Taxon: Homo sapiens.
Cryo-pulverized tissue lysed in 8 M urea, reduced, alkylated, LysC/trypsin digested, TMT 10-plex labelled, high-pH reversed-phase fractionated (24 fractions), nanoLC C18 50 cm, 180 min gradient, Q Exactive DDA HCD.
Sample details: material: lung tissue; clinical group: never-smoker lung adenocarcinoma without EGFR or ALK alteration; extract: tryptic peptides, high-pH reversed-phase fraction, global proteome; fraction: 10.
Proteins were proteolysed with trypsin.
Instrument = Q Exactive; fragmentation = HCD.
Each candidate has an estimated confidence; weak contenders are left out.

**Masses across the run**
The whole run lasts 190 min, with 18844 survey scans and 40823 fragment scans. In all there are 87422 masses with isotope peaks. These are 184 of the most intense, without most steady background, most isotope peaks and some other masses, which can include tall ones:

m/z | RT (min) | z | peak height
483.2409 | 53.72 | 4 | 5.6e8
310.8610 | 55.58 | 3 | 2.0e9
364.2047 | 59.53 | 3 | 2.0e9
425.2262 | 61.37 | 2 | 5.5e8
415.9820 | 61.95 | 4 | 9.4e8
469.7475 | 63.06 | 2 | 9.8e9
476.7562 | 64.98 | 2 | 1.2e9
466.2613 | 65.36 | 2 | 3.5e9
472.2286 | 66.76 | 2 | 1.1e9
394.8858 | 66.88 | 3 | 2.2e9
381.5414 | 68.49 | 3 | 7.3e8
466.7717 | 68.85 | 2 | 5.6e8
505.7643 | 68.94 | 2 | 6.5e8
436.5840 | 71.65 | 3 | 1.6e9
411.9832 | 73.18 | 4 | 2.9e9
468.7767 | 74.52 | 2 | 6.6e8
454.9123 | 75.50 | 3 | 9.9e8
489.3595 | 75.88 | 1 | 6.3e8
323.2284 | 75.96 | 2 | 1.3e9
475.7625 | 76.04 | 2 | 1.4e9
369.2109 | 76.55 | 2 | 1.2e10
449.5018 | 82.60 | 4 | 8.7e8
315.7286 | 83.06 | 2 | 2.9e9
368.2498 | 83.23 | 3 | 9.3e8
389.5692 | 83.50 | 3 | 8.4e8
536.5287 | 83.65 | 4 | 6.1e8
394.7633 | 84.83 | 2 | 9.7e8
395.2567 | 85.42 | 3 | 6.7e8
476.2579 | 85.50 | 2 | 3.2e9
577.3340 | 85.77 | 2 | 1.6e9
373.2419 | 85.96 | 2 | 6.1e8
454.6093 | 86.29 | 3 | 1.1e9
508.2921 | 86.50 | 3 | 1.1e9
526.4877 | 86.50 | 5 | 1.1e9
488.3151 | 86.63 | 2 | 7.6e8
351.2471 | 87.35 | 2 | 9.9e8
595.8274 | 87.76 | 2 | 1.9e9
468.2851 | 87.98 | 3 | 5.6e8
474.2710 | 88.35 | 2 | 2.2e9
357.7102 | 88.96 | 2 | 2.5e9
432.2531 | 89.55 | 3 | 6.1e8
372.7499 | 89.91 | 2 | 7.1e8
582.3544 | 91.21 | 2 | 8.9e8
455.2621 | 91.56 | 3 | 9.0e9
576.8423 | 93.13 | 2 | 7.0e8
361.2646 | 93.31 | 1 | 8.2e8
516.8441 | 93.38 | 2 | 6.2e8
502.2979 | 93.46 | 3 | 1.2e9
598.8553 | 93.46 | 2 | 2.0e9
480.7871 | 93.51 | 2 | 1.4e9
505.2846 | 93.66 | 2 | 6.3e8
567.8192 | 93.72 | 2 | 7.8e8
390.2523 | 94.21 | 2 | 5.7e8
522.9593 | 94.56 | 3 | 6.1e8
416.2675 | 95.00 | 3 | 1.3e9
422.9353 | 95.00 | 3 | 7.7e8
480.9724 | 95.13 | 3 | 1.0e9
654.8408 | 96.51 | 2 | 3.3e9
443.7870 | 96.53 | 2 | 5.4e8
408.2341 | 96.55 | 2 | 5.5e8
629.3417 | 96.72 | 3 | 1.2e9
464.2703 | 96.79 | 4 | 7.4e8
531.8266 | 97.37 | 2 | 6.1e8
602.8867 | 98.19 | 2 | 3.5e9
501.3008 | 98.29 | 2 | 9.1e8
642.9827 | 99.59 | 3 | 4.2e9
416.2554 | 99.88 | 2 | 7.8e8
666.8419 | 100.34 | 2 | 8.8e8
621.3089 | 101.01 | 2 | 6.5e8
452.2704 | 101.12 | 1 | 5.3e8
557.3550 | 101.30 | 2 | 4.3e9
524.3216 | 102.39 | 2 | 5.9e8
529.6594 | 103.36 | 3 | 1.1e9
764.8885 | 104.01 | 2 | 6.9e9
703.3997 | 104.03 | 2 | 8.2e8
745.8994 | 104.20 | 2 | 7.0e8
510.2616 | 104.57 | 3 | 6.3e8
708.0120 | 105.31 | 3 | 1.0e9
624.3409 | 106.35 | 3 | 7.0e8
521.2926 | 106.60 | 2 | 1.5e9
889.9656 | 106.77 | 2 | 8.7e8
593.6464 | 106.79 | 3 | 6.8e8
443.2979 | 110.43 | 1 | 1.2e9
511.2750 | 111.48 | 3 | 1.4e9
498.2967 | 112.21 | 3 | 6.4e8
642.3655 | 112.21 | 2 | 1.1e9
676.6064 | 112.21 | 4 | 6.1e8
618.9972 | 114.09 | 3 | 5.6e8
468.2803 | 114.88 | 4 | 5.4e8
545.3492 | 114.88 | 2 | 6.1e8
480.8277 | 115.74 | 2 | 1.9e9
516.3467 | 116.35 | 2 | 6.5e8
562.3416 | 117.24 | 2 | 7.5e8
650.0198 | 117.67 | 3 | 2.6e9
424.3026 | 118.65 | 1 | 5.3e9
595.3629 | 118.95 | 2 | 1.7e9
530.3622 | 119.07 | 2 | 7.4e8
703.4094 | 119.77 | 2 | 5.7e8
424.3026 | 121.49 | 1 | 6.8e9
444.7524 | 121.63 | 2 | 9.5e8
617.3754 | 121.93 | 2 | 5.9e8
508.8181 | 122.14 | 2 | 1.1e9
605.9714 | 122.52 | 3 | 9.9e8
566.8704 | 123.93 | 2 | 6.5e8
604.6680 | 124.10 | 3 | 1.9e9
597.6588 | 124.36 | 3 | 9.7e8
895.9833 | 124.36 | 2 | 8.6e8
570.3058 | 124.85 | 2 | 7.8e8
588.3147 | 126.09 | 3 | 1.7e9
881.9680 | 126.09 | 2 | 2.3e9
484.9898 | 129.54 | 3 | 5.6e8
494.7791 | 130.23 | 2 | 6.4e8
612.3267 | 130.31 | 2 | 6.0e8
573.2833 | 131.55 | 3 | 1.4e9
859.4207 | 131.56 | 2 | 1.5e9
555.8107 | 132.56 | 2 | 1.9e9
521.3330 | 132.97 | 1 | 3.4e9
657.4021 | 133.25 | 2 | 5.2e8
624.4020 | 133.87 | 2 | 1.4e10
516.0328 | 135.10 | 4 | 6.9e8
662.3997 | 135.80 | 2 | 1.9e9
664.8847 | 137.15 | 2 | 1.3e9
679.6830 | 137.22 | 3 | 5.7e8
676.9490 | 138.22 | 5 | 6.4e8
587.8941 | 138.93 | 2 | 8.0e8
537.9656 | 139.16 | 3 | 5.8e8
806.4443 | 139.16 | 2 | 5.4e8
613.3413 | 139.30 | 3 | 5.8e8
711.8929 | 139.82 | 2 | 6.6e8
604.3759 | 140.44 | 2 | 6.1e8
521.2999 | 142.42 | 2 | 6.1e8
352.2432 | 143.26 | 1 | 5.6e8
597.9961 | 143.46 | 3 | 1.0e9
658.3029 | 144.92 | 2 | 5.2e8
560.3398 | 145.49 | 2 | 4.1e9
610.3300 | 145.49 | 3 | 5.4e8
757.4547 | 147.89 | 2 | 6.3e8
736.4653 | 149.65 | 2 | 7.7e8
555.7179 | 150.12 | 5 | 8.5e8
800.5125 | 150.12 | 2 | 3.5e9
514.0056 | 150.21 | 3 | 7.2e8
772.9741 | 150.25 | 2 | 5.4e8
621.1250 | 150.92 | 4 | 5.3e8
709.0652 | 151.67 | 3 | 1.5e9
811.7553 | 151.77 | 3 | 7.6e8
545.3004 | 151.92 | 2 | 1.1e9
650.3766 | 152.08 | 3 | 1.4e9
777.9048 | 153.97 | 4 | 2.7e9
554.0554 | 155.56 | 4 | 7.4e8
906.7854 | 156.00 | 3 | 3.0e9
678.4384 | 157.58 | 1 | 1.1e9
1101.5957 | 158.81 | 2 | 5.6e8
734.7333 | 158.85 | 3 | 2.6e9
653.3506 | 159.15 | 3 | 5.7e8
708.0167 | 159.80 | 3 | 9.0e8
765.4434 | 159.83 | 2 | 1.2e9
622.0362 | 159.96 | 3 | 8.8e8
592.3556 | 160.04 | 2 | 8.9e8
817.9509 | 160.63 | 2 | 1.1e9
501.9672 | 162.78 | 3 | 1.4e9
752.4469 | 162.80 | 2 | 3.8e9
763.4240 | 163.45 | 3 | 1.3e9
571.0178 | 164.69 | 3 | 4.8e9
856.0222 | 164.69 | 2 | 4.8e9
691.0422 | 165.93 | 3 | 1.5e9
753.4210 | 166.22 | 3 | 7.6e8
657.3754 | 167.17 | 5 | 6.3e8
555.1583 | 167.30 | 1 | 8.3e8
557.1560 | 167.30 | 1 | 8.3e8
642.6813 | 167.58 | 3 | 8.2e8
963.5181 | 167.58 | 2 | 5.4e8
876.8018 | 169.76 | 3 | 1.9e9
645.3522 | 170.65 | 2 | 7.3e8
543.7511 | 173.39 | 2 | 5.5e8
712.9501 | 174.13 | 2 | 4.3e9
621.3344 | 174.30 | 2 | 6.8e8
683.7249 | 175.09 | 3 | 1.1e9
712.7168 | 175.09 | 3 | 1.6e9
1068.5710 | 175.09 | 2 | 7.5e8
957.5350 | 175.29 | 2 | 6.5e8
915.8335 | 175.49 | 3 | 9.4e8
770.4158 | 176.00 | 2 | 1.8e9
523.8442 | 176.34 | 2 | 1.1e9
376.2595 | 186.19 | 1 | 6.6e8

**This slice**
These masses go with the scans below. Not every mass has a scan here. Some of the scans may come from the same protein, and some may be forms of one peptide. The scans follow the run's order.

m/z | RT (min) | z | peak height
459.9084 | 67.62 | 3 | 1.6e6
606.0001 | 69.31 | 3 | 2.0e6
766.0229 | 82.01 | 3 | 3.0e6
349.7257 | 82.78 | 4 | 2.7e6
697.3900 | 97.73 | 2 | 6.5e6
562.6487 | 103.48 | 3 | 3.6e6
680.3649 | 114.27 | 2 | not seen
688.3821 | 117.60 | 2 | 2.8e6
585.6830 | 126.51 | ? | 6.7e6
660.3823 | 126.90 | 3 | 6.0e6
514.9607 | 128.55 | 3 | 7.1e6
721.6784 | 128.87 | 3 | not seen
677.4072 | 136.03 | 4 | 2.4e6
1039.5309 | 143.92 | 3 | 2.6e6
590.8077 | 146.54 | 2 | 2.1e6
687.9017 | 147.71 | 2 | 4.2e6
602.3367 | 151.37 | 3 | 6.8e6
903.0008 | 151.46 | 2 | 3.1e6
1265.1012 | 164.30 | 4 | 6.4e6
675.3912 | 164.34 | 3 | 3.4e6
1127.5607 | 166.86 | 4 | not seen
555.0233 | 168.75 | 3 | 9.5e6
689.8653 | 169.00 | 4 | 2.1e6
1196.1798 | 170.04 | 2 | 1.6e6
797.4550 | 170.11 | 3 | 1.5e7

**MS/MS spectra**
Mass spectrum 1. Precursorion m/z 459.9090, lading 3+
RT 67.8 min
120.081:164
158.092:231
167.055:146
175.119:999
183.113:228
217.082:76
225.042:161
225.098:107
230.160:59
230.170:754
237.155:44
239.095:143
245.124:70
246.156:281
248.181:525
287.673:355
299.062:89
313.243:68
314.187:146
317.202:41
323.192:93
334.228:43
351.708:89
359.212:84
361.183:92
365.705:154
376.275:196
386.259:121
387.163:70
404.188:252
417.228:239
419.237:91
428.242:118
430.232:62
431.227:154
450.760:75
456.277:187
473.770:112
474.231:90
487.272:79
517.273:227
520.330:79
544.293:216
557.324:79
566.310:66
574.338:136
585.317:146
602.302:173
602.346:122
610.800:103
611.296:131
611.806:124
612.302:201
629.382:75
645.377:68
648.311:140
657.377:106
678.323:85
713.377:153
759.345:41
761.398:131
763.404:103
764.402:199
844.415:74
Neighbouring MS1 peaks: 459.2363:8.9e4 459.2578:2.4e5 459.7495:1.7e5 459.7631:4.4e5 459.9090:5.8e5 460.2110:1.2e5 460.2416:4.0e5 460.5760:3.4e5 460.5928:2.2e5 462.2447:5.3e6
Leading candidate: [+229.1629]-SREQMINDR
Assignment confidence: confident
From: Anaphase-promoting complex subunit CDC26 (CDC26, Q8NHZ8)
Fragment assignments: 158.09 = y1-NH3, 175.12 = y1, 230.17 = intact tag, 237.16 = b2^2, 317.20 = b1, 365.71 = b4^2, 387.16 = y3-NH3, 404.19 = y3, 431.23 = b5^2, 456.28 = b2-NH3, 517.27 = y4, 585.32 = b3-NH3, 602.30 = b8^2, 602.35 = b3, 648.31 = y5, 713.38 = b4-NH3, 759.35 = y6-NH3, 844.42 = b5-NH3

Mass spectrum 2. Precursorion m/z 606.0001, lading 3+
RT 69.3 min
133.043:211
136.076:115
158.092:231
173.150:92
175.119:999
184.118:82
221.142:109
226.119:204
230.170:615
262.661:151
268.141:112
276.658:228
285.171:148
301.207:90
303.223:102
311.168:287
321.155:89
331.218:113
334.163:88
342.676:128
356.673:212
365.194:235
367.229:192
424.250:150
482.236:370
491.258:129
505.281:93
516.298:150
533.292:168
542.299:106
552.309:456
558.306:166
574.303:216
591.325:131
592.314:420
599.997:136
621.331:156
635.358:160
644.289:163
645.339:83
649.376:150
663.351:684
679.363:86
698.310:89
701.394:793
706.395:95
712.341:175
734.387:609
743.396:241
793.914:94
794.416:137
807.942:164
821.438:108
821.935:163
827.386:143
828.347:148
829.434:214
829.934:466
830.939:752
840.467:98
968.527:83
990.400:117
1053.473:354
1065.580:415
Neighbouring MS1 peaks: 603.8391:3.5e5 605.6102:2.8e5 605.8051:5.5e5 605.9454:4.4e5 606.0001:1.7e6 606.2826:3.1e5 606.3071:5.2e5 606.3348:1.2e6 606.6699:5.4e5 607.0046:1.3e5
Leading candidate: [+229.1629]-TSSSAAPQRPISTQR
Assignment confidence: confident
From: Microtubule-associated protein RP/EB family member 1 (MAPRE1, Q15691)
Fragment assignments: 158.09 = y1-NH3, 175.12 = y1, 226.12 = int(PQ), 230.17 = intact tag, 303.22 = a1, 331.22 = b1, 491.26 = y4, 505.28 = b3, 533.29 = y9-NH3^2, 558.31 = b9^2, 574.30 = b4-H2O, 592.31 = b4, 600.00 = precursor-H2O^3, 635.36 = a5, 645.34 = b5-H2O, 663.35 = b5, 701.39 = y6, 706.40 = a6, 734.39 = b6, 743.40 = y14^2, 821.44 = b14^2, 821.94 = b14^2 isotope, 840.47 = y7-NH3, 968.53 = y8-NH3, 1065.58 = y9-NH3

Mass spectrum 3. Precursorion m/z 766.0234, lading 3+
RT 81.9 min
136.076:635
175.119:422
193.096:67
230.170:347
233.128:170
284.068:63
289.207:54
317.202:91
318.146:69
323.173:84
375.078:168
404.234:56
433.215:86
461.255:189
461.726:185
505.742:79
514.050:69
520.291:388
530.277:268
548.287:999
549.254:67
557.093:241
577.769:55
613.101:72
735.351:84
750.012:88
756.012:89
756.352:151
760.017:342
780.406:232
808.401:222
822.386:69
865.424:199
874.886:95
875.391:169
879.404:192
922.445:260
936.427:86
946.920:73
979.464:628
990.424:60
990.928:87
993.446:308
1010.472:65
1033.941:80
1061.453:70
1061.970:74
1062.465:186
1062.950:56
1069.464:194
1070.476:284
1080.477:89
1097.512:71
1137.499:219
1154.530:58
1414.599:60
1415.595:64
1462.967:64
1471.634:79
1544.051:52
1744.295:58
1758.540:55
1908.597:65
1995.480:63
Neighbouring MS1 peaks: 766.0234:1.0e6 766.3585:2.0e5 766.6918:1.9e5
Leading candidate: [+229.1629]-SSGSPYGGGYGSGGGSGGYGSRR
Assignment confidence: confident
From: Heterogeneous nuclear ribonucleoprotein A3 (HNRNPA3, P51991)
Fragment assignments: 136.08 = imm. Y, 175.12 = y1, 230.17 = intact tag, 289.21 = a1, 317.20 = b1, 318.15 = int(PYG), 404.23 = b2, 461.26 = b3, 505.74 = y11^2, 520.29 = a4, 530.28 = b4-H2O, 548.29 = b4, 549.25 = y12^2, 577.77 = y13^2, 735.35 = y7-NH3, 760.02 = precursor-H2O^3, 780.41 = a6, 808.40 = b6, 822.39 = y8-NH3, 865.42 = b7, 874.89 = y19^2, 875.39 = y19^2 isotope, 879.40 = y9-NH3, 922.45 = b8, 936.43 = y10-NH3, 946.92 = y21^2, 979.46 = b9, 990.42 = y22^2, 990.93 = y22^2 isotope, 993.45 = y11-NH3, 1010.47 = y11, 1080.48 = y12-NH3, 1097.51 = y12, 1137.50 = y13-NH3, 1154.53 = y13, 1414.60 = y16-NH3, 1415.60 = y16-NH3 isotope, 1471.63 = y17-NH3

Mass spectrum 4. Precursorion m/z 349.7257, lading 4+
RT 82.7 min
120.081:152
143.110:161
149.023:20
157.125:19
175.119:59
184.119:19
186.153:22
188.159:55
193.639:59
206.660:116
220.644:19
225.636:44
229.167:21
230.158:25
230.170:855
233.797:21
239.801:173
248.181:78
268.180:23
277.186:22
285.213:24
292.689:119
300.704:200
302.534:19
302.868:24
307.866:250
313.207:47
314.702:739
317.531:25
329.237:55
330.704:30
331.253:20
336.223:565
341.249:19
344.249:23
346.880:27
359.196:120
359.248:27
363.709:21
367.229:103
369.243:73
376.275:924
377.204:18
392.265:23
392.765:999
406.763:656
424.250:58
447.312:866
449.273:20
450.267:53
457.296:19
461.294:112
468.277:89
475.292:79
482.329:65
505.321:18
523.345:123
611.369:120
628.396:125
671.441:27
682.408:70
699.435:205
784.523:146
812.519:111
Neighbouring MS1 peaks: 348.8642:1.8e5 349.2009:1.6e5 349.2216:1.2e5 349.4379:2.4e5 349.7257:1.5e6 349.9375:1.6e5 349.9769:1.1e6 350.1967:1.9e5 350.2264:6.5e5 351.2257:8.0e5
Leading candidate: [+229.1629]-RIEALHAK[+229.1629]
Assignment confidence: confident
From: Charged multivesicular body protein 7 (CHMP7, Q8WUX9)
Fragment assignments: 193.64 = b1^2, 230.17 = intact tag, 292.69 = y3^2, 314.70 = b3^2, 359.25 = y1-NH3, 376.28 = y1, 406.76 = b5^2, 447.31 = y2, 449.27 = y6^2, 475.29 = b6^2, 482.33 = b2-NH3, 611.37 = b3-NH3, 628.40 = b3, 671.44 = a4, 682.41 = b4-NH3, 699.44 = b4, 784.52 = a5, 812.52 = b5

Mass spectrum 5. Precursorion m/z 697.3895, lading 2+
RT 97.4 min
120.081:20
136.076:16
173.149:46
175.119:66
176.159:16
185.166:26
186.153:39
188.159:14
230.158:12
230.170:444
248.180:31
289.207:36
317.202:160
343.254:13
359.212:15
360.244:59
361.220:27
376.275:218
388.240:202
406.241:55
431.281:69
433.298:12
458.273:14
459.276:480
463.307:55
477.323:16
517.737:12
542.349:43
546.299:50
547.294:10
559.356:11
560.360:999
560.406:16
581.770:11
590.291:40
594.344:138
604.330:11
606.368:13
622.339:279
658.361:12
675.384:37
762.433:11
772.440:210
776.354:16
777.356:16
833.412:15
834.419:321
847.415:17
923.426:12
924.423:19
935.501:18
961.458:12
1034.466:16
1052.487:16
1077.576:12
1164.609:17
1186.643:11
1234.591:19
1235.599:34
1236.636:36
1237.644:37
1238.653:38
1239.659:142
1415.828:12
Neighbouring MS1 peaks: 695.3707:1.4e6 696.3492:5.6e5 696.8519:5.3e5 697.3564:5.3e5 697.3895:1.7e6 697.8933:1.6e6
Leading candidate: [+229.1629]-SAAYPDPSK[+229.1629]
Assignment confidence: confident
From: Tyrosine--tRNA ligase, cytoplasmic (YARS1, P54577)
Fragment assignments: 136.08 = imm. Y, 230.17 = intact tag, 289.21 = a1, 317.20 = b1, 360.24 = a2, 376.28 = y1, 388.24 = b2, 431.28 = a3, 459.28 = b3, 463.31 = y2, 542.35 = y3-H2O, 560.36 = y3, 594.34 = a4, 604.33 = b4-H2O, 622.34 = b4, 658.36 = y4-NH3, 675.38 = y4, 772.44 = y5, 834.42 = b6, 935.50 = y6, 1077.58 = y8

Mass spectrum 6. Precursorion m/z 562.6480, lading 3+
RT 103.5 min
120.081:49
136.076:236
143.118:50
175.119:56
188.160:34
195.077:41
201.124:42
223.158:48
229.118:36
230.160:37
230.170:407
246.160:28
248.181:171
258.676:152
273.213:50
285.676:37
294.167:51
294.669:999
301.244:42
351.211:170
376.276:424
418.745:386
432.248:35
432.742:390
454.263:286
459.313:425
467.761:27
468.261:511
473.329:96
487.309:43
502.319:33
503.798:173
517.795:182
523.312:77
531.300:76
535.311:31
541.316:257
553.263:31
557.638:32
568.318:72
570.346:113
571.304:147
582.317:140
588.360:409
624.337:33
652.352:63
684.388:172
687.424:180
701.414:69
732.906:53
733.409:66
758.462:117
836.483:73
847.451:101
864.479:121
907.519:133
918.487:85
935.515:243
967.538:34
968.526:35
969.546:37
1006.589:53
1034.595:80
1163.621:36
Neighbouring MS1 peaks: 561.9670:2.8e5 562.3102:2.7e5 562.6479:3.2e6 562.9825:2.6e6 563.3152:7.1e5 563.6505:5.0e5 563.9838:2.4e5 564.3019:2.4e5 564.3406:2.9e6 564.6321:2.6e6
Leading candidate: [+229.1629]-RSDLYAVEM[+15.9949]K[+229.1629]
Assignment confidence: confident
From: Omega-amidase NIT2 (NIT2, Q9NQR4)
Fragment assignments: 136.08 = imm. Y, 201.12 = int(DL-CO), 229.12 = int(DL), 230.17 = intact tag, 294.67 = b3^2, 351.21 = b4^2, 376.28 = y1, 432.74 = b5^2, 459.31 = y2-CH4SO, 468.26 = b6^2, 517.80 = b7^2, 523.31 = y2, 541.32 = precursor-CH4SO^3, 571.30 = b3-NH3, 582.32 = b8^2, 652.35 = y3, 684.39 = b4-NH3, 687.42 = y4-CH4SO, 701.41 = b4, 733.41 = y4-H2O, 758.46 = y5-CH4SO, 836.48 = a5, 847.45 = b5-NH3, 864.48 = b5, 907.52 = a6, 918.49 = b6-NH3, 935.52 = b6, 1163.62 = b8

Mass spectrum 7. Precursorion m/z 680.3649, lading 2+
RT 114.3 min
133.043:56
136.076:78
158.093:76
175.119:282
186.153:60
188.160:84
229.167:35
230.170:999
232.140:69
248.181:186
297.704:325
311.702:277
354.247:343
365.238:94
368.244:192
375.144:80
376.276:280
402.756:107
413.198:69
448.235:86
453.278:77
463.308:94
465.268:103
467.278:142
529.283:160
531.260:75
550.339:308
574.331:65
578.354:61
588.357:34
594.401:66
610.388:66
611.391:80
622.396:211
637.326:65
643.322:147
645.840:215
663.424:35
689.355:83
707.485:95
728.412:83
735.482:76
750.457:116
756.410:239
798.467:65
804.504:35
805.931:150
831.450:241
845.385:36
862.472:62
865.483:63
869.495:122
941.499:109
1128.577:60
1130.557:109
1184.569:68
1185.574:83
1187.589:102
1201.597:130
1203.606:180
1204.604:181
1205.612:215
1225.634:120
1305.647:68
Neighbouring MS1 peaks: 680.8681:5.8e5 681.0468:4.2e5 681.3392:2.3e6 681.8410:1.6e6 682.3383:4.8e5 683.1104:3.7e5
Leading candidate: [+229.1629]-PSDNLIVC[+57.0215]GR
Assignment confidence: confident
From: Periodic tryptophan protein 1 homolog (PWP1, Q13610)
Fragment assignments: 133.04 = imm. C(cam), 158.09 = y1-NH3, 175.12 = y1, 230.17 = intact tag, 232.14 = y2, 375.14 = y3-NH3, 529.28 = b3, 643.32 = b4, 728.41 = a5, 756.41 = b5, 831.45 = y7, 869.50 = b6

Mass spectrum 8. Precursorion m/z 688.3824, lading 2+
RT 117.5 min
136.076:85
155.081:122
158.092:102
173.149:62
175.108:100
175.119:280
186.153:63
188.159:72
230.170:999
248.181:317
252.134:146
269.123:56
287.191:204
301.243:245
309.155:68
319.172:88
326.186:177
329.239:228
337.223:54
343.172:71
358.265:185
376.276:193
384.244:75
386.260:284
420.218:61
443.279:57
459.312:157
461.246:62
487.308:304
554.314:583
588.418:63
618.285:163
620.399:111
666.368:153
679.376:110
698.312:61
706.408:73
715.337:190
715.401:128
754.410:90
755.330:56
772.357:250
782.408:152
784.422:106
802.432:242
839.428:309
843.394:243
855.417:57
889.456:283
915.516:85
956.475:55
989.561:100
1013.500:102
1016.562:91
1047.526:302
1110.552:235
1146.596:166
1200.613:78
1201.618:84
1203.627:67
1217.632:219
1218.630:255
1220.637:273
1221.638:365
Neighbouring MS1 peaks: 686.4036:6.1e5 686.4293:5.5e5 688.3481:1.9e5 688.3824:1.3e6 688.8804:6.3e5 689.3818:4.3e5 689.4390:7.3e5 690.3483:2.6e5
Leading candidate: [+229.1629]-VGTPMSLTGQR
Assignment confidence: confident
From: Transcription initiation factor TFIID subunit 9 (TAF9, Q16594)
Fragment assignments: 158.09 = y1-NH3, 175.12 = y1, 230.17 = intact tag, 301.24 = a1, 329.24 = b1, 343.17 = y3-NH3, 358.27 = a2, 386.26 = b2, 459.31 = a3, 461.25 = y4, 487.31 = b3, 679.38 = precursor-H2O^2, 715.40 = b5, 784.42 = b6-H2O, 802.43 = b6, 889.46 = y8, 915.52 = b7, 1016.56 = b8, 1047.53 = y10

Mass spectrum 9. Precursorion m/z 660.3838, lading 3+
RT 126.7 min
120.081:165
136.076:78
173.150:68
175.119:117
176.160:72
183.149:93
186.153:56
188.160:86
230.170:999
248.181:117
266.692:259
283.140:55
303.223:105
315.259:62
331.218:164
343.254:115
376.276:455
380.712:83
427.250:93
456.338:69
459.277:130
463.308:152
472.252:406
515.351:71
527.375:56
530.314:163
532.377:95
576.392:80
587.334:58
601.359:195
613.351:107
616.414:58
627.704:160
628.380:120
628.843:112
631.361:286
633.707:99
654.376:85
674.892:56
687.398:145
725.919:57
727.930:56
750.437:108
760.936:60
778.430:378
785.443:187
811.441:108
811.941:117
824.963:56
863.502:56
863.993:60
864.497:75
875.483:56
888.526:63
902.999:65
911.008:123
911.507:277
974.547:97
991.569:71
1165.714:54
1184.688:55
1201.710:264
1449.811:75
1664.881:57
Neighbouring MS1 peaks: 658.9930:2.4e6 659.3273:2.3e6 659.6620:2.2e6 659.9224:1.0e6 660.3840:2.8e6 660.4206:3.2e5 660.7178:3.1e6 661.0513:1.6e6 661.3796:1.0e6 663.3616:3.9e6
Leading candidate: [+229.1629]-TQATFPISSLGDRK[+229.1629]
Assignment confidence: confident
From: Protein 4.2 (EPB42, P16452)
Fragment assignments: 120.08 = imm. F, 230.17 = intact tag, 266.69 = y2^2, 303.22 = a1, 331.22 = b1, 376.28 = y1, 459.28 = b2, 515.35 = y2-NH3, 530.31 = b3, 532.38 = y2, 601.36 = y9^2, 613.35 = b4-H2O, 631.36 = b4, 654.38 = precursor-H2O^3, 674.89 = y10^2, 687.40 = y4-NH3, 750.44 = a5, 760.94 = y12^2, 778.43 = b5, 824.96 = y13^2, 875.48 = b6, 974.55 = y7-NH3, 991.57 = y7, 1184.69 = y9-NH3, 1201.71 = y9

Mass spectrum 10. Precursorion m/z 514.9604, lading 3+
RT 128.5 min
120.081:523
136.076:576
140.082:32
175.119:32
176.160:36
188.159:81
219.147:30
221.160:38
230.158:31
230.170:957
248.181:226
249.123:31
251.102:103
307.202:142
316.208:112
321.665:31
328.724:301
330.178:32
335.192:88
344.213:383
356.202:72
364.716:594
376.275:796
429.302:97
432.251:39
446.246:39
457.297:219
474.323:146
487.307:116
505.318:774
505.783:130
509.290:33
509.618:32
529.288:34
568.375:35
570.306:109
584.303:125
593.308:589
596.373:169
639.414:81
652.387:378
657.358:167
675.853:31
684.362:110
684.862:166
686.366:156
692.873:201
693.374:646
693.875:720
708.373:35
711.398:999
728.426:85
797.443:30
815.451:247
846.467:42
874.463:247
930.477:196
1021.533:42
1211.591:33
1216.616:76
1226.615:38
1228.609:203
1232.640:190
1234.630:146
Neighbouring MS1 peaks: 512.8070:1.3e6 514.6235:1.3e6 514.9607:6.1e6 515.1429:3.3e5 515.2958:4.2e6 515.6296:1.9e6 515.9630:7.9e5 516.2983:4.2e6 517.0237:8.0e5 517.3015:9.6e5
Leading candidate: [+229.1629]-NLRDYFEK[+229.1629]
Assignment confidence: confident
From: Heterogeneous nuclear ribonucleoprotein A3 (HNRNPA3, P51991)
Fragment assignments: 120.08 = imm. F, 136.08 = imm. Y, 230.17 = intact tag, 307.20 = b3^2, 344.21 = b1, 356.20 = b4-NH3^2, 364.72 = b4^2, 376.28 = y1, 429.30 = a2, 446.25 = b5^2, 457.30 = b2, 487.31 = y2-H2O, 505.32 = y2, 509.29 = precursor-NH3^3, 584.30 = b7^2, 596.37 = b3-NH3, 652.39 = y3, 711.40 = b4-NH3, 728.43 = b4, 797.44 = y4-H2O, 815.45 = y4, 874.46 = b5-NH3, 930.48 = y5, 1021.53 = b6-NH3

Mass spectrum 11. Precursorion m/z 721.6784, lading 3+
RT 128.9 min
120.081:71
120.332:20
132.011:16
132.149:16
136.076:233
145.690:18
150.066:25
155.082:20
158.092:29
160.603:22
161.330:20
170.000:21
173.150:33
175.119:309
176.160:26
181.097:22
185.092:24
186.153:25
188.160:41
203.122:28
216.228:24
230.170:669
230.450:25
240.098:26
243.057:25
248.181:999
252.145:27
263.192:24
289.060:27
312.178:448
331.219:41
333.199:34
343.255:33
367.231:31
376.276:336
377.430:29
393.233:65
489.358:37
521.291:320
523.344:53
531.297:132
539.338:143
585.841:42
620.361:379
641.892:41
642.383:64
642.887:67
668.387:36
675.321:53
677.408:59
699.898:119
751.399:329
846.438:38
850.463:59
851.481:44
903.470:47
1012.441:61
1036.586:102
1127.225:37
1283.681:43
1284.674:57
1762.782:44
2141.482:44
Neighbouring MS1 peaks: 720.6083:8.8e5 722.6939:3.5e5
Leading candidate: [+229.1629]-YQVMVN[+0.9840]GQSSYTFDHR as its M+1 isotope
Assignment confidence: likely
Lower-ranked matches: [+229.1629]-YQVMVNGQ[+0.9840]SSYTFDHR as its M+1 isotope (unlikely)
From: Galectin-10 (CLC, Q05315)
Fragment assignments under the best match: 120.08 = imm. F, 136.08 = imm. Y, 158.09 = y1-NH3, 175.12 = y1, 230.17 = intact tag, 312.18 = y2, 393.23 = b1, 521.29 = b2, 620.36 = b3, 675.32 = y5, 751.40 = b4, 850.46 = b5, 1012.44 = y8

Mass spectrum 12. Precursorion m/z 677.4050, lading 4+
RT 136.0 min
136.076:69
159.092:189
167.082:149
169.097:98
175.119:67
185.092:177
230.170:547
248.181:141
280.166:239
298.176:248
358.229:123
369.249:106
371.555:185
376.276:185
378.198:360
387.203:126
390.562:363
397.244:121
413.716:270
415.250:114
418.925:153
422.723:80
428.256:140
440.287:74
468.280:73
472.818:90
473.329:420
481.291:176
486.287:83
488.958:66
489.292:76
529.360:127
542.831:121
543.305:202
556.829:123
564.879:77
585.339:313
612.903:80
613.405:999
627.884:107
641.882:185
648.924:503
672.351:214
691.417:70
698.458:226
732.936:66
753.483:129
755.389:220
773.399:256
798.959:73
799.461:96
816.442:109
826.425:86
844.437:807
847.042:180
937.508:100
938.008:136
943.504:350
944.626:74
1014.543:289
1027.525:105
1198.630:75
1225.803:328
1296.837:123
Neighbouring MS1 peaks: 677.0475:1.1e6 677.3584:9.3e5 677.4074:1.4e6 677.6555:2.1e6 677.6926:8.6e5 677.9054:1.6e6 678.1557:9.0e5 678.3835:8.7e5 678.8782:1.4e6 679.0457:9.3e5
Leading candidate: [+229.1629]-QGQETAVAPSLVAPALNK[+229.1629]PK[+229.1629]
Assignment confidence: confident
From: Microtubule-associated protein RP/EB family member 1 (MAPRE1, Q15691)
Fragment assignments: 167.08 = int(PS-H2O), 169.10 = int(AP), 185.09 = int(PS), 230.17 = intact tag, 280.17 = int(PSL-H2O), 298.18 = int(PSL), 358.23 = b1, 376.28 = y1, 397.24 = b2-H2O, 415.25 = b2, 468.28 = int(PSLVA), 472.82 = y4^2, 473.33 = y2, 529.36 = y5^2, 543.31 = b3, 564.88 = y6^2, 613.41 = y7^2, 648.92 = y8^2, 672.35 = b4, 698.46 = y9^2, 753.48 = int(PALNK[+229.1629]), 755.39 = b5-H2O, 773.40 = b5, 816.44 = a6, 826.43 = b6-H2O, 844.44 = b6, 847.04 = y12^2, 943.50 = b7, 944.63 = y4, 1014.54 = b8, 1198.63 = b10, 1225.80 = y7, 1296.84 = y8

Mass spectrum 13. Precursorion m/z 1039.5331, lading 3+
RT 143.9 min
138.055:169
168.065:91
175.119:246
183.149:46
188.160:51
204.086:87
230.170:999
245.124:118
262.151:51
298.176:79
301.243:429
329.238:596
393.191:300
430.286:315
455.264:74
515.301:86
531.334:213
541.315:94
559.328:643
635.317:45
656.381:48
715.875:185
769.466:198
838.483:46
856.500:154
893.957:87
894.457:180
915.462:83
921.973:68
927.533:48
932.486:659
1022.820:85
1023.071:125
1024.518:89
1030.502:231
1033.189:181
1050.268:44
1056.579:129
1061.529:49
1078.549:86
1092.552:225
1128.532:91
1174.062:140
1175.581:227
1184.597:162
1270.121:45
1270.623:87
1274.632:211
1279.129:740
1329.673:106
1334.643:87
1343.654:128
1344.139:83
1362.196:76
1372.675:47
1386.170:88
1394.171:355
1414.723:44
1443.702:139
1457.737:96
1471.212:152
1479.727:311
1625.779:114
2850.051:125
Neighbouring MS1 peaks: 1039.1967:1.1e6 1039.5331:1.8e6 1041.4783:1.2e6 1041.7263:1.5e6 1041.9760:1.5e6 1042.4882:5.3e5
Leading candidate: [+229.1629]-VTEPISAESGEQVERVNEPSILEMSR as its M+1 isotope
Assignment confidence: confident
From: Apolipoprotein L1 (APOL1, O14791)
Fragment assignments: 175.12 = y1, 230.17 = intact tag, 245.12 = y2-NH3, 262.15 = y2, 298.18 = int(PIS), 301.24 = a1, 329.24 = b1, 393.19 = y3, 430.29 = b2, 531.33 = a3, 541.32 = b3-H2O, 559.33 = b3, 635.32 = y5, 656.38 = b4, 715.88 = y12^2, 769.47 = b5, 838.48 = b6-H2O, 856.50 = b6, 893.96 = y15^2, 894.46 = y15^2 isotope, 915.46 = y8-NH3, 927.53 = b7, 932.49 = y8, 1030.50 = y18^2, 1033.19 = precursor-H2O^3, 1056.58 = b8, 1061.53 = y9, 1092.55 = b18^2, 1174.06 = y21^2, 1175.58 = y10, 1184.60 = b20^2, 1270.12 = y23-H2O^2, 1270.62 = y23-NH3^2, 1274.63 = y11, 1279.13 = y23^2, 1329.67 = b11, 1334.64 = y24-H2O^2, 1343.65 = y24^2, 1362.20 = b23^2, 1394.17 = y25^2, 1457.74 = b12

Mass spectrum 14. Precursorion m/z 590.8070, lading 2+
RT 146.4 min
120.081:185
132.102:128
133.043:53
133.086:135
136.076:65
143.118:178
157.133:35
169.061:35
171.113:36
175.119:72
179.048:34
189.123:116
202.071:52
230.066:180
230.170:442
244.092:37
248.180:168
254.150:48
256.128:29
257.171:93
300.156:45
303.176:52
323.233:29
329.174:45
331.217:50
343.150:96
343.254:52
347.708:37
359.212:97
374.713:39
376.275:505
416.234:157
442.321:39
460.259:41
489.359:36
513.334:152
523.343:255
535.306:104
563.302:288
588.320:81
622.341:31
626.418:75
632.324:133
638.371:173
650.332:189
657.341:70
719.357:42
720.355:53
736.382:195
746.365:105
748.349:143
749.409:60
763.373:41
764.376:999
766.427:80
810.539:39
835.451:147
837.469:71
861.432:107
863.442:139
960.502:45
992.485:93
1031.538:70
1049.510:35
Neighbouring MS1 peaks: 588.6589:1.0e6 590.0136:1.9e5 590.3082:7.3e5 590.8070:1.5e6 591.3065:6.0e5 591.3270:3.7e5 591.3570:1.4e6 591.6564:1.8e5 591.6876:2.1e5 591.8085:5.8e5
Leading candidate: [+229.1629]-EGFSNVEGI
Assignment confidence: confident
From: ATPase family gene 2 protein homolog B (AFG2B, Q9BVQ7)
Fragment assignments: 120.08 = imm. F, 132.10 = y1, 171.11 = y2-H2O, 189.12 = y2, 230.17 = intact tag, 300.16 = y3-H2O, 331.22 = a1, 359.21 = b1, 416.23 = b2, 535.31 = a3, 563.30 = b3, 622.34 = a4, 632.32 = b4-H2O, 650.33 = b4, 736.38 = a5, 746.37 = b5-H2O, 748.35 = y7-NH3, 764.38 = b5, 835.45 = a6, 863.44 = b6, 992.49 = b7, 1049.51 = b8
Probably co-isolated: [+229.1629]-TEQC[+57.0215]LVALLHK[+229.1629] (3+), giving 376.28 = y1, 460.26 = b2, 513.33 = y2, 588.32 = b3, 626.42 = y3, 810.54 = y5, 861.43 = b5, 960.50 = b6, 1031.54 = b7

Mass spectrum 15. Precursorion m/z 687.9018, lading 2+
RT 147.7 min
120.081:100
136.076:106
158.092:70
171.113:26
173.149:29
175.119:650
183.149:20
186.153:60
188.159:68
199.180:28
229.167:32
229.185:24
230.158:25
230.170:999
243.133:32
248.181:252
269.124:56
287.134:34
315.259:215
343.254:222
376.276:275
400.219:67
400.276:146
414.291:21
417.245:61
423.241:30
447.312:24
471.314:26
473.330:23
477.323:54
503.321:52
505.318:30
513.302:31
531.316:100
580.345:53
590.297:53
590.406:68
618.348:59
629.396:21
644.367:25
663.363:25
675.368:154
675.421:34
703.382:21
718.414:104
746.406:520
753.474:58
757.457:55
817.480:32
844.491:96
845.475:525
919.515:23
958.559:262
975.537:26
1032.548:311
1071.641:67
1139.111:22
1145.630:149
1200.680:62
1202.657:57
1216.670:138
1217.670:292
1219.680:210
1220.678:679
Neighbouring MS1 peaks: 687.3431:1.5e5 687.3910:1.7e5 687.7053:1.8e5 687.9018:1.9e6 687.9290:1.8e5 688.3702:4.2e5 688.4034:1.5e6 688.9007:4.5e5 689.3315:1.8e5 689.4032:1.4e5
Leading candidate: [+229.1629]-LGMSGAVLLER
Assignment confidence: confident
From: Sarcosine dehydrogenase, mitochondrial (SARDH, Q9UL12)
Fragment assignments: 158.09 = y1-NH3, 171.11 = int(AV), 175.12 = y1, 230.17 = intact tag, 243.13 = int(LE), 287.13 = y2-NH3, 315.26 = a1, 343.25 = b1, 400.22 = y3-NH3, 400.28 = b2, 417.25 = y3, 503.32 = a3, 513.30 = b3-H2O, 531.32 = b3, 618.35 = b4, 629.40 = y5, 675.37 = b5, 718.41 = a6, 746.41 = b6, 757.46 = y7, 817.48 = a7, 844.49 = y8, 845.48 = b7, 958.56 = b8, 975.54 = y9, 1032.55 = y10, 1071.64 = b9, 1200.68 = b10

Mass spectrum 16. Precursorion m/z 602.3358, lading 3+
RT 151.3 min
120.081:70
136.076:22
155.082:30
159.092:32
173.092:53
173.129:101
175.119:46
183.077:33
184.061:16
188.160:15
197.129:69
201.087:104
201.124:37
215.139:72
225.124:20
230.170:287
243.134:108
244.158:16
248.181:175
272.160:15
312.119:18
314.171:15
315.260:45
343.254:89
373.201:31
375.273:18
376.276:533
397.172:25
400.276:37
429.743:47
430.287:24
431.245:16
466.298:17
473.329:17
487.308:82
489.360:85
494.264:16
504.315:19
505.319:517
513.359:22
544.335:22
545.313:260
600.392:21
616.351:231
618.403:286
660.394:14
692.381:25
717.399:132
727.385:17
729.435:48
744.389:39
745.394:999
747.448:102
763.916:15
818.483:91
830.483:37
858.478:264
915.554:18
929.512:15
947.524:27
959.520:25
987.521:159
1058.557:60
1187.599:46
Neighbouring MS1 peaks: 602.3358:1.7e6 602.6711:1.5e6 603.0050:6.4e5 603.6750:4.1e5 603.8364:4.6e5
Leading candidate: [+229.1629]-ISDAELEAELEK[+229.1629]
Assignment confidence: confident
From: Charged multivesicular body protein 7 (CHMP7, Q8WUX9)
Fragment assignments: 173.09 = int(AE-CO), 183.08 = int(AE-H2O), 201.09 = int(AE), 215.14 = int(EL-CO), 225.12 = int(EL-H2O), 230.17 = intact tag, 243.13 = int(EL), 244.16 = y2-H2O^2, 314.17 = int(AEL), 315.26 = a1, 343.25 = b1, 376.28 = y1, 430.29 = b2, 487.31 = y2-H2O, 505.32 = y2, 545.31 = b3, 600.39 = y3-H2O, 616.35 = b4, 618.40 = y3, 717.40 = a5, 727.39 = b5-H2O, 729.44 = y4-H2O, 745.39 = b5, 747.45 = y4, 818.48 = y5, 830.48 = a6, 858.48 = b6, 929.51 = y6-H2O, 947.52 = y6, 959.52 = a7, 987.52 = b7, 1058.56 = b8, 1187.60 = b9

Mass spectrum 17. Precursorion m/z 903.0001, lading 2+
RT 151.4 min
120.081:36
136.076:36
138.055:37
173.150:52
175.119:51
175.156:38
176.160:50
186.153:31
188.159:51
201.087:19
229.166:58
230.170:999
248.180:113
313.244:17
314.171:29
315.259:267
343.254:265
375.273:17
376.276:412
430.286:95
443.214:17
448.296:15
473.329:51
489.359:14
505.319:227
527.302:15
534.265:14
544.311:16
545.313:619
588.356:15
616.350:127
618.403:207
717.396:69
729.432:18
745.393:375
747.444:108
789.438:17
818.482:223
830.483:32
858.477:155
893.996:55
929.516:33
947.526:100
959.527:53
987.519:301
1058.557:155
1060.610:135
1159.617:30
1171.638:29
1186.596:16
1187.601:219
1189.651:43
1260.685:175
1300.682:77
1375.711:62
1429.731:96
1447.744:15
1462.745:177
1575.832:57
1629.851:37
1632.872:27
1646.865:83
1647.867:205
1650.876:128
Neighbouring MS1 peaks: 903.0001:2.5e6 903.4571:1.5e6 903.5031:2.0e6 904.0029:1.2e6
Same neutral mass as scan 16, in a different charge state and at about the same time. Recurring here: scan 16's b8, b9, y1, y2, y3, y4, y5 and y6.
Leading candidate: [+229.1629]-ISDAELEAELEK[+229.1629]
Assignment confidence: confident
From: Charged multivesicular body protein 7 (CHMP7, Q8WUX9)
Fragment assignments: 201.09 = int(AE), 230.17 = intact tag, 314.17 = int(AEL), 315.26 = a1, 343.25 = b1, 376.28 = y1, 430.29 = b2, 443.21 = int(AELE), 505.32 = y2, 527.30 = b3-H2O, 545.31 = b3, 588.36 = a4, 616.35 = b4, 618.40 = y3, 717.40 = a5, 729.43 = y4-H2O, 745.39 = b5, 747.44 = y4, 818.48 = y5, 830.48 = a6, 858.48 = b6, 894.00 = precursor-H2O^2, 929.52 = y6-H2O, 947.53 = y6, 959.53 = a7, 987.52 = b7, 1058.56 = b8, 1060.61 = y7, 1171.64 = y8-H2O, 1187.60 = b9, 1189.65 = y8, 1260.69 = y9, 1300.68 = b10, 1375.71 = y10, 1429.73 = b11, 1462.75 = y11

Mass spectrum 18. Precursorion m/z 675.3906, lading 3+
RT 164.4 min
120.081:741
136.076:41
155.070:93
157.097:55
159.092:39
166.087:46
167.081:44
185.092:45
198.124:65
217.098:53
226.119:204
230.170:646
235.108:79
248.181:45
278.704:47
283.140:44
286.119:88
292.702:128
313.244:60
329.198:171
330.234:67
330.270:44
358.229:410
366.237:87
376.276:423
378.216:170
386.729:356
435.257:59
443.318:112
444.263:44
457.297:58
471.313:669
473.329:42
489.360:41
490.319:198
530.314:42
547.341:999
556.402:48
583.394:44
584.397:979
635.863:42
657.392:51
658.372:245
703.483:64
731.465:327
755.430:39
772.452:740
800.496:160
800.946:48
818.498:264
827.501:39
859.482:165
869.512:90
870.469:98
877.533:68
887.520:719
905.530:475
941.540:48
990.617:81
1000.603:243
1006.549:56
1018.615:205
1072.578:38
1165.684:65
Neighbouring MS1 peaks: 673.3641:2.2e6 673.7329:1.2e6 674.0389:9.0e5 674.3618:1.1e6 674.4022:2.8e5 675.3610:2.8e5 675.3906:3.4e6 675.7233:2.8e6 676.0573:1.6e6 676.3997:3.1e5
Leading candidate: [+229.1629]-QIIFSSLFSPQGNK[+229.1629]
Assignment confidence: confident
From: Integrator complex subunit 15 (INTS15, Q96N11)
Fragment assignments: 120.08 = imm. F, 157.10 = int(SP-CO), 167.08 = int(SP-H2O), 185.09 = int(SP), 198.12 = int(PQ-CO), 217.10 = int(FS-H2O), 226.12 = int(PQ), 230.17 = intact tag, 235.11 = int(FS), 283.14 = int(PQG), 330.23 = a1, 358.23 = b1, 376.28 = y1, 378.22 = y5-NH3^2, 386.73 = y5^2, 443.32 = a2, 471.31 = b2, 490.32 = y2, 530.31 = y3-NH3, 547.34 = y3, 556.40 = a3, 584.40 = b3, 657.39 = y4-H2O, 658.37 = y4-NH3, 731.47 = b4, 755.43 = y5-NH3, 772.45 = y5, 818.50 = b5, 859.48 = y6, 877.53 = a6, 887.52 = b6-H2O, 905.53 = b6, 990.62 = a7, 1000.60 = b7-H2O, 1006.55 = y7, 1018.62 = b7, 1165.68 = b8

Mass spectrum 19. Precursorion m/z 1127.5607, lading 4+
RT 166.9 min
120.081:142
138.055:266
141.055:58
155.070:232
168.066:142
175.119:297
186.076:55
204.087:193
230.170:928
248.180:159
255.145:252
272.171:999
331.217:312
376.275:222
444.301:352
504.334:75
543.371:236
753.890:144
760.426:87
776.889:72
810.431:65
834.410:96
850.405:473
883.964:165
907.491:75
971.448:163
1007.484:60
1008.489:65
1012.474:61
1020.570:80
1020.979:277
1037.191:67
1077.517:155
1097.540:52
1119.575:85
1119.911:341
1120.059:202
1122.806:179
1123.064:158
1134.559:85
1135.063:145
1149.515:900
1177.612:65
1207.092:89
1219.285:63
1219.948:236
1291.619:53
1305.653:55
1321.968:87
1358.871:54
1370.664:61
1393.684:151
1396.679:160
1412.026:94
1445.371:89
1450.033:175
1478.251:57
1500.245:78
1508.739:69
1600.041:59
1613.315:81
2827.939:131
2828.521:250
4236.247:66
Leading candidate: [+229.1629]-TLVGC[+57.0215]FLC[+57.0215]TDRDC[+57.0215]NVILGSAQEFLK[+229.1629]PSDSFSAGEPR as its M+2 isotope
Assignment confidence: probable
From: N-alpha-acetyltransferase 38, NatC auxiliary subunit (NAA38, Q9BRA0)
Fragment assignments: 120.08 = imm. F, 175.12 = y1, 230.17 = intact tag, 255.15 = y2-NH3, 272.17 = y2, 331.22 = b1, 444.30 = b2, 543.37 = b3, 753.89 = y12^2, 760.43 = b5, 776.89 = b11^2, 810.43 = y13^2, 834.41 = b12^2, 850.41 = y8, 883.96 = y14^2, 907.49 = b6, 971.45 = b14^2, 1012.47 = b15-NH3^2, 1020.57 = b7, 1020.98 = b15^2, 1037.19 = y26^3, 1077.52 = b16^2, 1119.58 = b25^3, 1119.91 = b25^3 isotope, 1120.06 = y19^2, 1122.81 = precursor-NH3^4, 1123.06 = precursor-NH3^4 isotope, 1149.52 = y11, 1219.29 = b28^3, 1396.68 = b10, 1412.03 = b34^3, 1500.25 = b24^2

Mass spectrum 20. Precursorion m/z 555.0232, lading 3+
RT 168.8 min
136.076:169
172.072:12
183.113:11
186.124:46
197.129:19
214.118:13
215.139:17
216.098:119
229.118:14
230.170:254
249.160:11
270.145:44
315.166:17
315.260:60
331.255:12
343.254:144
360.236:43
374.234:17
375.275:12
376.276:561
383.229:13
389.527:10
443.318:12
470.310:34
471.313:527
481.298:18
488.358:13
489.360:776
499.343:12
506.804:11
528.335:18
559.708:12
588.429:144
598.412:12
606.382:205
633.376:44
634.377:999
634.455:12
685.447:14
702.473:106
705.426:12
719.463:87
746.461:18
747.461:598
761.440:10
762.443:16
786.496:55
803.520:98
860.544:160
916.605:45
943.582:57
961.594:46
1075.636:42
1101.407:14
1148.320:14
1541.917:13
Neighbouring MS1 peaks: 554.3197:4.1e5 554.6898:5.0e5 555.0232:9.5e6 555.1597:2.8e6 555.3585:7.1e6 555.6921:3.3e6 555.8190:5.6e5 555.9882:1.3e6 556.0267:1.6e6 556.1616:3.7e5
Leading candidate: [+229.1629]-LQYIITNVLK[+229.1629]
Assignment confidence: confident
From: Ubiquitin-conjugating enzyme E2 variant 3 (UEVLD, Q8IX04)
Fragment assignments: 136.08 = imm. Y, 186.12 = int(NV-CO), 197.13 = int(IT-H2O), 214.12 = int(NV), 215.14 = int(IT), 216.10 = int(TN), 230.17 = intact tag, 315.17 = int(TNV), 315.26 = a1, 343.25 = b1, 376.28 = y1, 443.32 = a2, 471.31 = b2, 489.36 = y2, 588.43 = y3, 606.38 = a3, 634.38 = b3, 685.45 = y4-NH3, 702.47 = y4, 719.46 = a4, 747.46 = b4, 786.50 = y5-NH3, 803.52 = y5, 860.54 = b5, 916.61 = y6, 943.58 = b6-H2O, 961.59 = b6, 1075.64 = b7

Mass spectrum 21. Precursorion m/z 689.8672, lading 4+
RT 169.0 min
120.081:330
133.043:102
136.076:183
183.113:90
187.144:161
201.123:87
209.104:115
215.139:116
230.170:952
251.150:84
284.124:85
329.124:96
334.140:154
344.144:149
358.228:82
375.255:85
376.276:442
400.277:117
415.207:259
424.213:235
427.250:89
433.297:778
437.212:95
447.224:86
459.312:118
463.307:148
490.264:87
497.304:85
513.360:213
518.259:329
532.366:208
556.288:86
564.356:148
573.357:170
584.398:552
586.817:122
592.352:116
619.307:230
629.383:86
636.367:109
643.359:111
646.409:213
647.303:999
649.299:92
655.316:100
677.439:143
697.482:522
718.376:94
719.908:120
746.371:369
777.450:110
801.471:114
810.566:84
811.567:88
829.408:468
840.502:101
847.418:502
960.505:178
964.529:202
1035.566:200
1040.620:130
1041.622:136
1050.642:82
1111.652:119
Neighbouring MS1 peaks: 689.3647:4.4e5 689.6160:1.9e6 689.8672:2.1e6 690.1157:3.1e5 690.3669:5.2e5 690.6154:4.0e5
Leading candidate: [+229.1629]-AGC[+57.0215]EVTILFADLHAYLDNM[+15.9949]K[+229.1629] as its M+1 isotope
Assignment confidence: possible
Lower-ranked matches: [+229.1629]-AGC[+57.0215]EVTILFADLHAYLDN[+0.9840]M[+15.9949]K[+229.1629] (unlikely)
The 1 Da shift has two readings: isotope or deamidation.
From: Tyrosine--tRNA ligase, cytoplasmic (YARS1, P54577), if the peptide is right
Fragment assignments under the best match: 120.08 = imm. F, 133.04 = imm. C(cam), 136.08 = imm. Y, 230.17 = intact tag, 334.14 = int(FAD), 358.23 = b2, 376.28 = y1, 437.21 = int(ADLH), 447.22 = int(LFAD), 459.31 = y2-CH4SO, 490.26 = a3, 518.26 = b3, 573.36 = y3-CH4SO, 619.31 = a4, 647.30 = b4, 718.38 = a5, 746.37 = b5, 801.47 = y5-CH4SO, 829.41 = b6-H2O, 847.42 = b6, 960.51 = b7, 964.53 = y6-CH4SO, 1035.57 = y7-CH4SO

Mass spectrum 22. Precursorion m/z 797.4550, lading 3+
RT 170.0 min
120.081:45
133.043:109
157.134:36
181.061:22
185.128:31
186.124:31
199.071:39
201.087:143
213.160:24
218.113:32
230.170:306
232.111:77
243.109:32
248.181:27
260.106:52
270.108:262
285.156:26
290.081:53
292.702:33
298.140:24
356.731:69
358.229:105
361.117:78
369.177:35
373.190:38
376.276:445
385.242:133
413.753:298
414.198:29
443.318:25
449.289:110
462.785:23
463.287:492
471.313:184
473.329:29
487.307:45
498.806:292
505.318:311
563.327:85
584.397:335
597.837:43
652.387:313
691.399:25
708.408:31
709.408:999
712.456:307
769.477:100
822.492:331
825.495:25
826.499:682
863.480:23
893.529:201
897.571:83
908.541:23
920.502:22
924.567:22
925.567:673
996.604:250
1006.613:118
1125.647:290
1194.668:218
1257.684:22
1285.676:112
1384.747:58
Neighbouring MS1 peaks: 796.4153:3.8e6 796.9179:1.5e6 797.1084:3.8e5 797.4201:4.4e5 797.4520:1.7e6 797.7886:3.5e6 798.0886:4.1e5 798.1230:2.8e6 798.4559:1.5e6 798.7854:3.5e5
Leading candidate: [+229.1629]-QLIQGGVAEC[+57.0215]VLALGFEK[+229.1629]
Assignment confidence: confident
From: Sterol carrier protein 2 (SCP2, P22307)
Fragment assignments: 120.08 = imm. F, 133.04 = imm. C(cam), 157.13 = int(LA-CO), 185.13 = int(LA), 201.09 = int(AE), 213.16 = int(VL), 230.17 = intact tag, 232.11 = int(C[+57.0215]V-CO), 243.11 = int(QGG), 260.11 = int(C[+57.0215]V), 285.16 = int(GGVA), 290.08 = int(EC[+57.0215]), 358.23 = b1, 361.12 = int(AEC[+57.0215]), 373.19 = int(C[+57.0215]VL), 376.28 = y1, 443.32 = a2, 471.31 = b2, 487.31 = y2-H2O, 505.32 = y2, 584.40 = b3, 652.39 = y3, 691.40 = y4-H2O, 709.41 = y4, 712.46 = b4, 769.48 = b5, 822.49 = y5, 826.50 = b6, 893.53 = y6, 897.57 = a7, 908.54 = b7-NH3, 925.57 = b7, 996.60 = b8, 1006.61 = y7, 1125.65 = b9, 1257.68 = a10, 1285.68 = b10, 1384.75 = b11

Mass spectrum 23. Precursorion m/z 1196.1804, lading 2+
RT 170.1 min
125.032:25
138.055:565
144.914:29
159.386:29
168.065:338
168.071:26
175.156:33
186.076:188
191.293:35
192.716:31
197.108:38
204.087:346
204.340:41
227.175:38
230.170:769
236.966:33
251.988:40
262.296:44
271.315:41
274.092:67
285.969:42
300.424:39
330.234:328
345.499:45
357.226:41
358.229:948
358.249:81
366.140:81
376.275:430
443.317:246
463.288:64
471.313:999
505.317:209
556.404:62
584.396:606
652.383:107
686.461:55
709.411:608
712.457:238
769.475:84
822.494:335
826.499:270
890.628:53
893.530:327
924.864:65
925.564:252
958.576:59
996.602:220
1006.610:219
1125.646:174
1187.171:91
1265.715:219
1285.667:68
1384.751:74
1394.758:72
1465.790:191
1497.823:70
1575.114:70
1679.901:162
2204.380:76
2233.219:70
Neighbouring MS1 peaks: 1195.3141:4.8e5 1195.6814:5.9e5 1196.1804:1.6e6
Leading candidate: [+229.1629]-QLIQGGVAEC[+57.0215]VLALGFEK[+229.1629] as its M+1 isotope
Assignment confidence: confident
From: Sterol carrier protein 2 (SCP2, P22307)
Fragment assignments: 227.18 = int(LI), 230.17 = intact tag, 330.23 = a1, 358.23 = b1, 376.28 = y1, 443.32 = a2, 471.31 = b2, 505.32 = y2, 556.40 = a3, 584.40 = b3, 652.38 = y3, 709.41 = y4, 712.46 = b4, 769.48 = b5, 822.49 = y5, 826.50 = b6, 893.53 = y6, 925.56 = b7, 996.60 = b8, 1006.61 = y7, 1125.65 = b9, 1187.17 = precursor-NH3^2, 1265.72 = y9, 1285.67 = b10, 1384.75 = b11, 1394.76 = y10, 1465.79 = y11, 1497.82 = b12

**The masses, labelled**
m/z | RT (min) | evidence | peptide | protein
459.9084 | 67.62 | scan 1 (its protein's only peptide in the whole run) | [+229.1629]-SREQMINDR | CDC26 (rests on one peptide)
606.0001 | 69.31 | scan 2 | [+229.1629]-TSSSAAPQRPISTQR | MAPRE1
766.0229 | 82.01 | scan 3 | [+229.1629]-SSGSPYGGGYGSGGGSGGYGSRR | HNRNPA3
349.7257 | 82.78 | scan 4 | [+229.1629]-RIEALHAK[+229.1629] | CHMP7
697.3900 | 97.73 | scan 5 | [+229.1629]-SAAYPDPSK[+229.1629] | YARS1
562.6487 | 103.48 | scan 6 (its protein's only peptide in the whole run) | [+229.1629]-RSDLYAVEM[+15.9949]K[+229.1629] | NIT2 (rests on one peptide)
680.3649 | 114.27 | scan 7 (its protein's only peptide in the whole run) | [+229.1629]-PSDNLIVC[+57.0215]GR | PWP1 (rests on one peptide)
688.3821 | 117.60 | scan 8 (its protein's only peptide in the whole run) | [+229.1629]-VGTPMSLTGQR | TAF9 (rests on one peptide)
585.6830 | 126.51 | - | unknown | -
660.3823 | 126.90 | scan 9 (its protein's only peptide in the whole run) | [+229.1629]-TQATFPISSLGDRK[+229.1629] | EPB42 (rests on one peptide)
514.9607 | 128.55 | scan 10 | [+229.1629]-NLRDYFEK[+229.1629] | HNRNPA3
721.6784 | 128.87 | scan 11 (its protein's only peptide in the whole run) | [+229.1629]-YQVMVN[+0.9840]GQSSYTFDHR as its M+1 isotope (uncertain) | CLC (rests on one peptide)
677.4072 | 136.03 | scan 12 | [+229.1629]-QGQETAVAPSLVAPALNK[+229.1629]PK[+229.1629] | MAPRE1
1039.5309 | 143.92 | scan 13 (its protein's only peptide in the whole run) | [+229.1629]-VTEPISAESGEQVERVNEPSILEMSR as its M+1 isotope | APOL1 (rests on one peptide)
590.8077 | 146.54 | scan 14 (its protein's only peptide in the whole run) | [+229.1629]-EGFSNVEGI | AFG2B (rests on one peptide)
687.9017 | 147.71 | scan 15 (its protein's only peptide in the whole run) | [+229.1629]-LGMSGAVLLER | SARDH (rests on one peptide)
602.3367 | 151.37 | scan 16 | [+229.1629]-ISDAELEAELEK[+229.1629] | CHMP7
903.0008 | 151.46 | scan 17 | [+229.1629]-ISDAELEAELEK[+229.1629] | CHMP7
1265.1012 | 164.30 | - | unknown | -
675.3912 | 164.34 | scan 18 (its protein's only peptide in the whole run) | [+229.1629]-QIIFSSLFSPQGNK[+229.1629] | INTS15 (rests on one peptide)
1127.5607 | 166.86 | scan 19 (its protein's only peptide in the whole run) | [+229.1629]-TLVGC[+57.0215]FLC[+57.0215]TDRDC[+57.0215]NVILGSAQEFLK[+229.1629]PSDSFSAGEPR as its M+2 isotope | NAA38 (rests on one peptide)
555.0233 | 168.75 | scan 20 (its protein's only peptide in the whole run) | [+229.1629]-LQYIITNVLK[+229.1629] | UEVLD (rests on one peptide)
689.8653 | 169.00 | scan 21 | [+229.1629]-AGC[+57.0215]EVTILFADLHAYLDNM[+15.9949]K[+229.1629] as its M+1 isotope (uncertain) | YARS1, if the peptide is right
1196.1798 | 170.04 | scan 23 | [+229.1629]-QLIQGGVAEC[+57.0215]VLALGFEK[+229.1629] as its M+1 isotope | SCP2
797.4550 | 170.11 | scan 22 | [+229.1629]-QLIQGGVAEC[+57.0215]VLALGFEK[+229.1629] | SCP2

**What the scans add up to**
- Scans 2 and 12: 2 peptides of Microtubule-associated protein RP/EB family member 1 (MAPRE1, Q15691). These scans cover residues 131-150 and 154-168 of its 268 residues.
- Scans 3 and 10: 2 peptides of Heterogeneous nuclear ribonucleoprotein A3 (HNRNPA3, P51991). These scans cover residues 141-148 and 355-377 of its 378 residues.
- Scans 4, 16 and 17: 2 peptides of Charged multivesicular body protein 7 (CHMP7, Q8WUX9). These scans cover residues 294-301 and 416-427 of its 453 residues.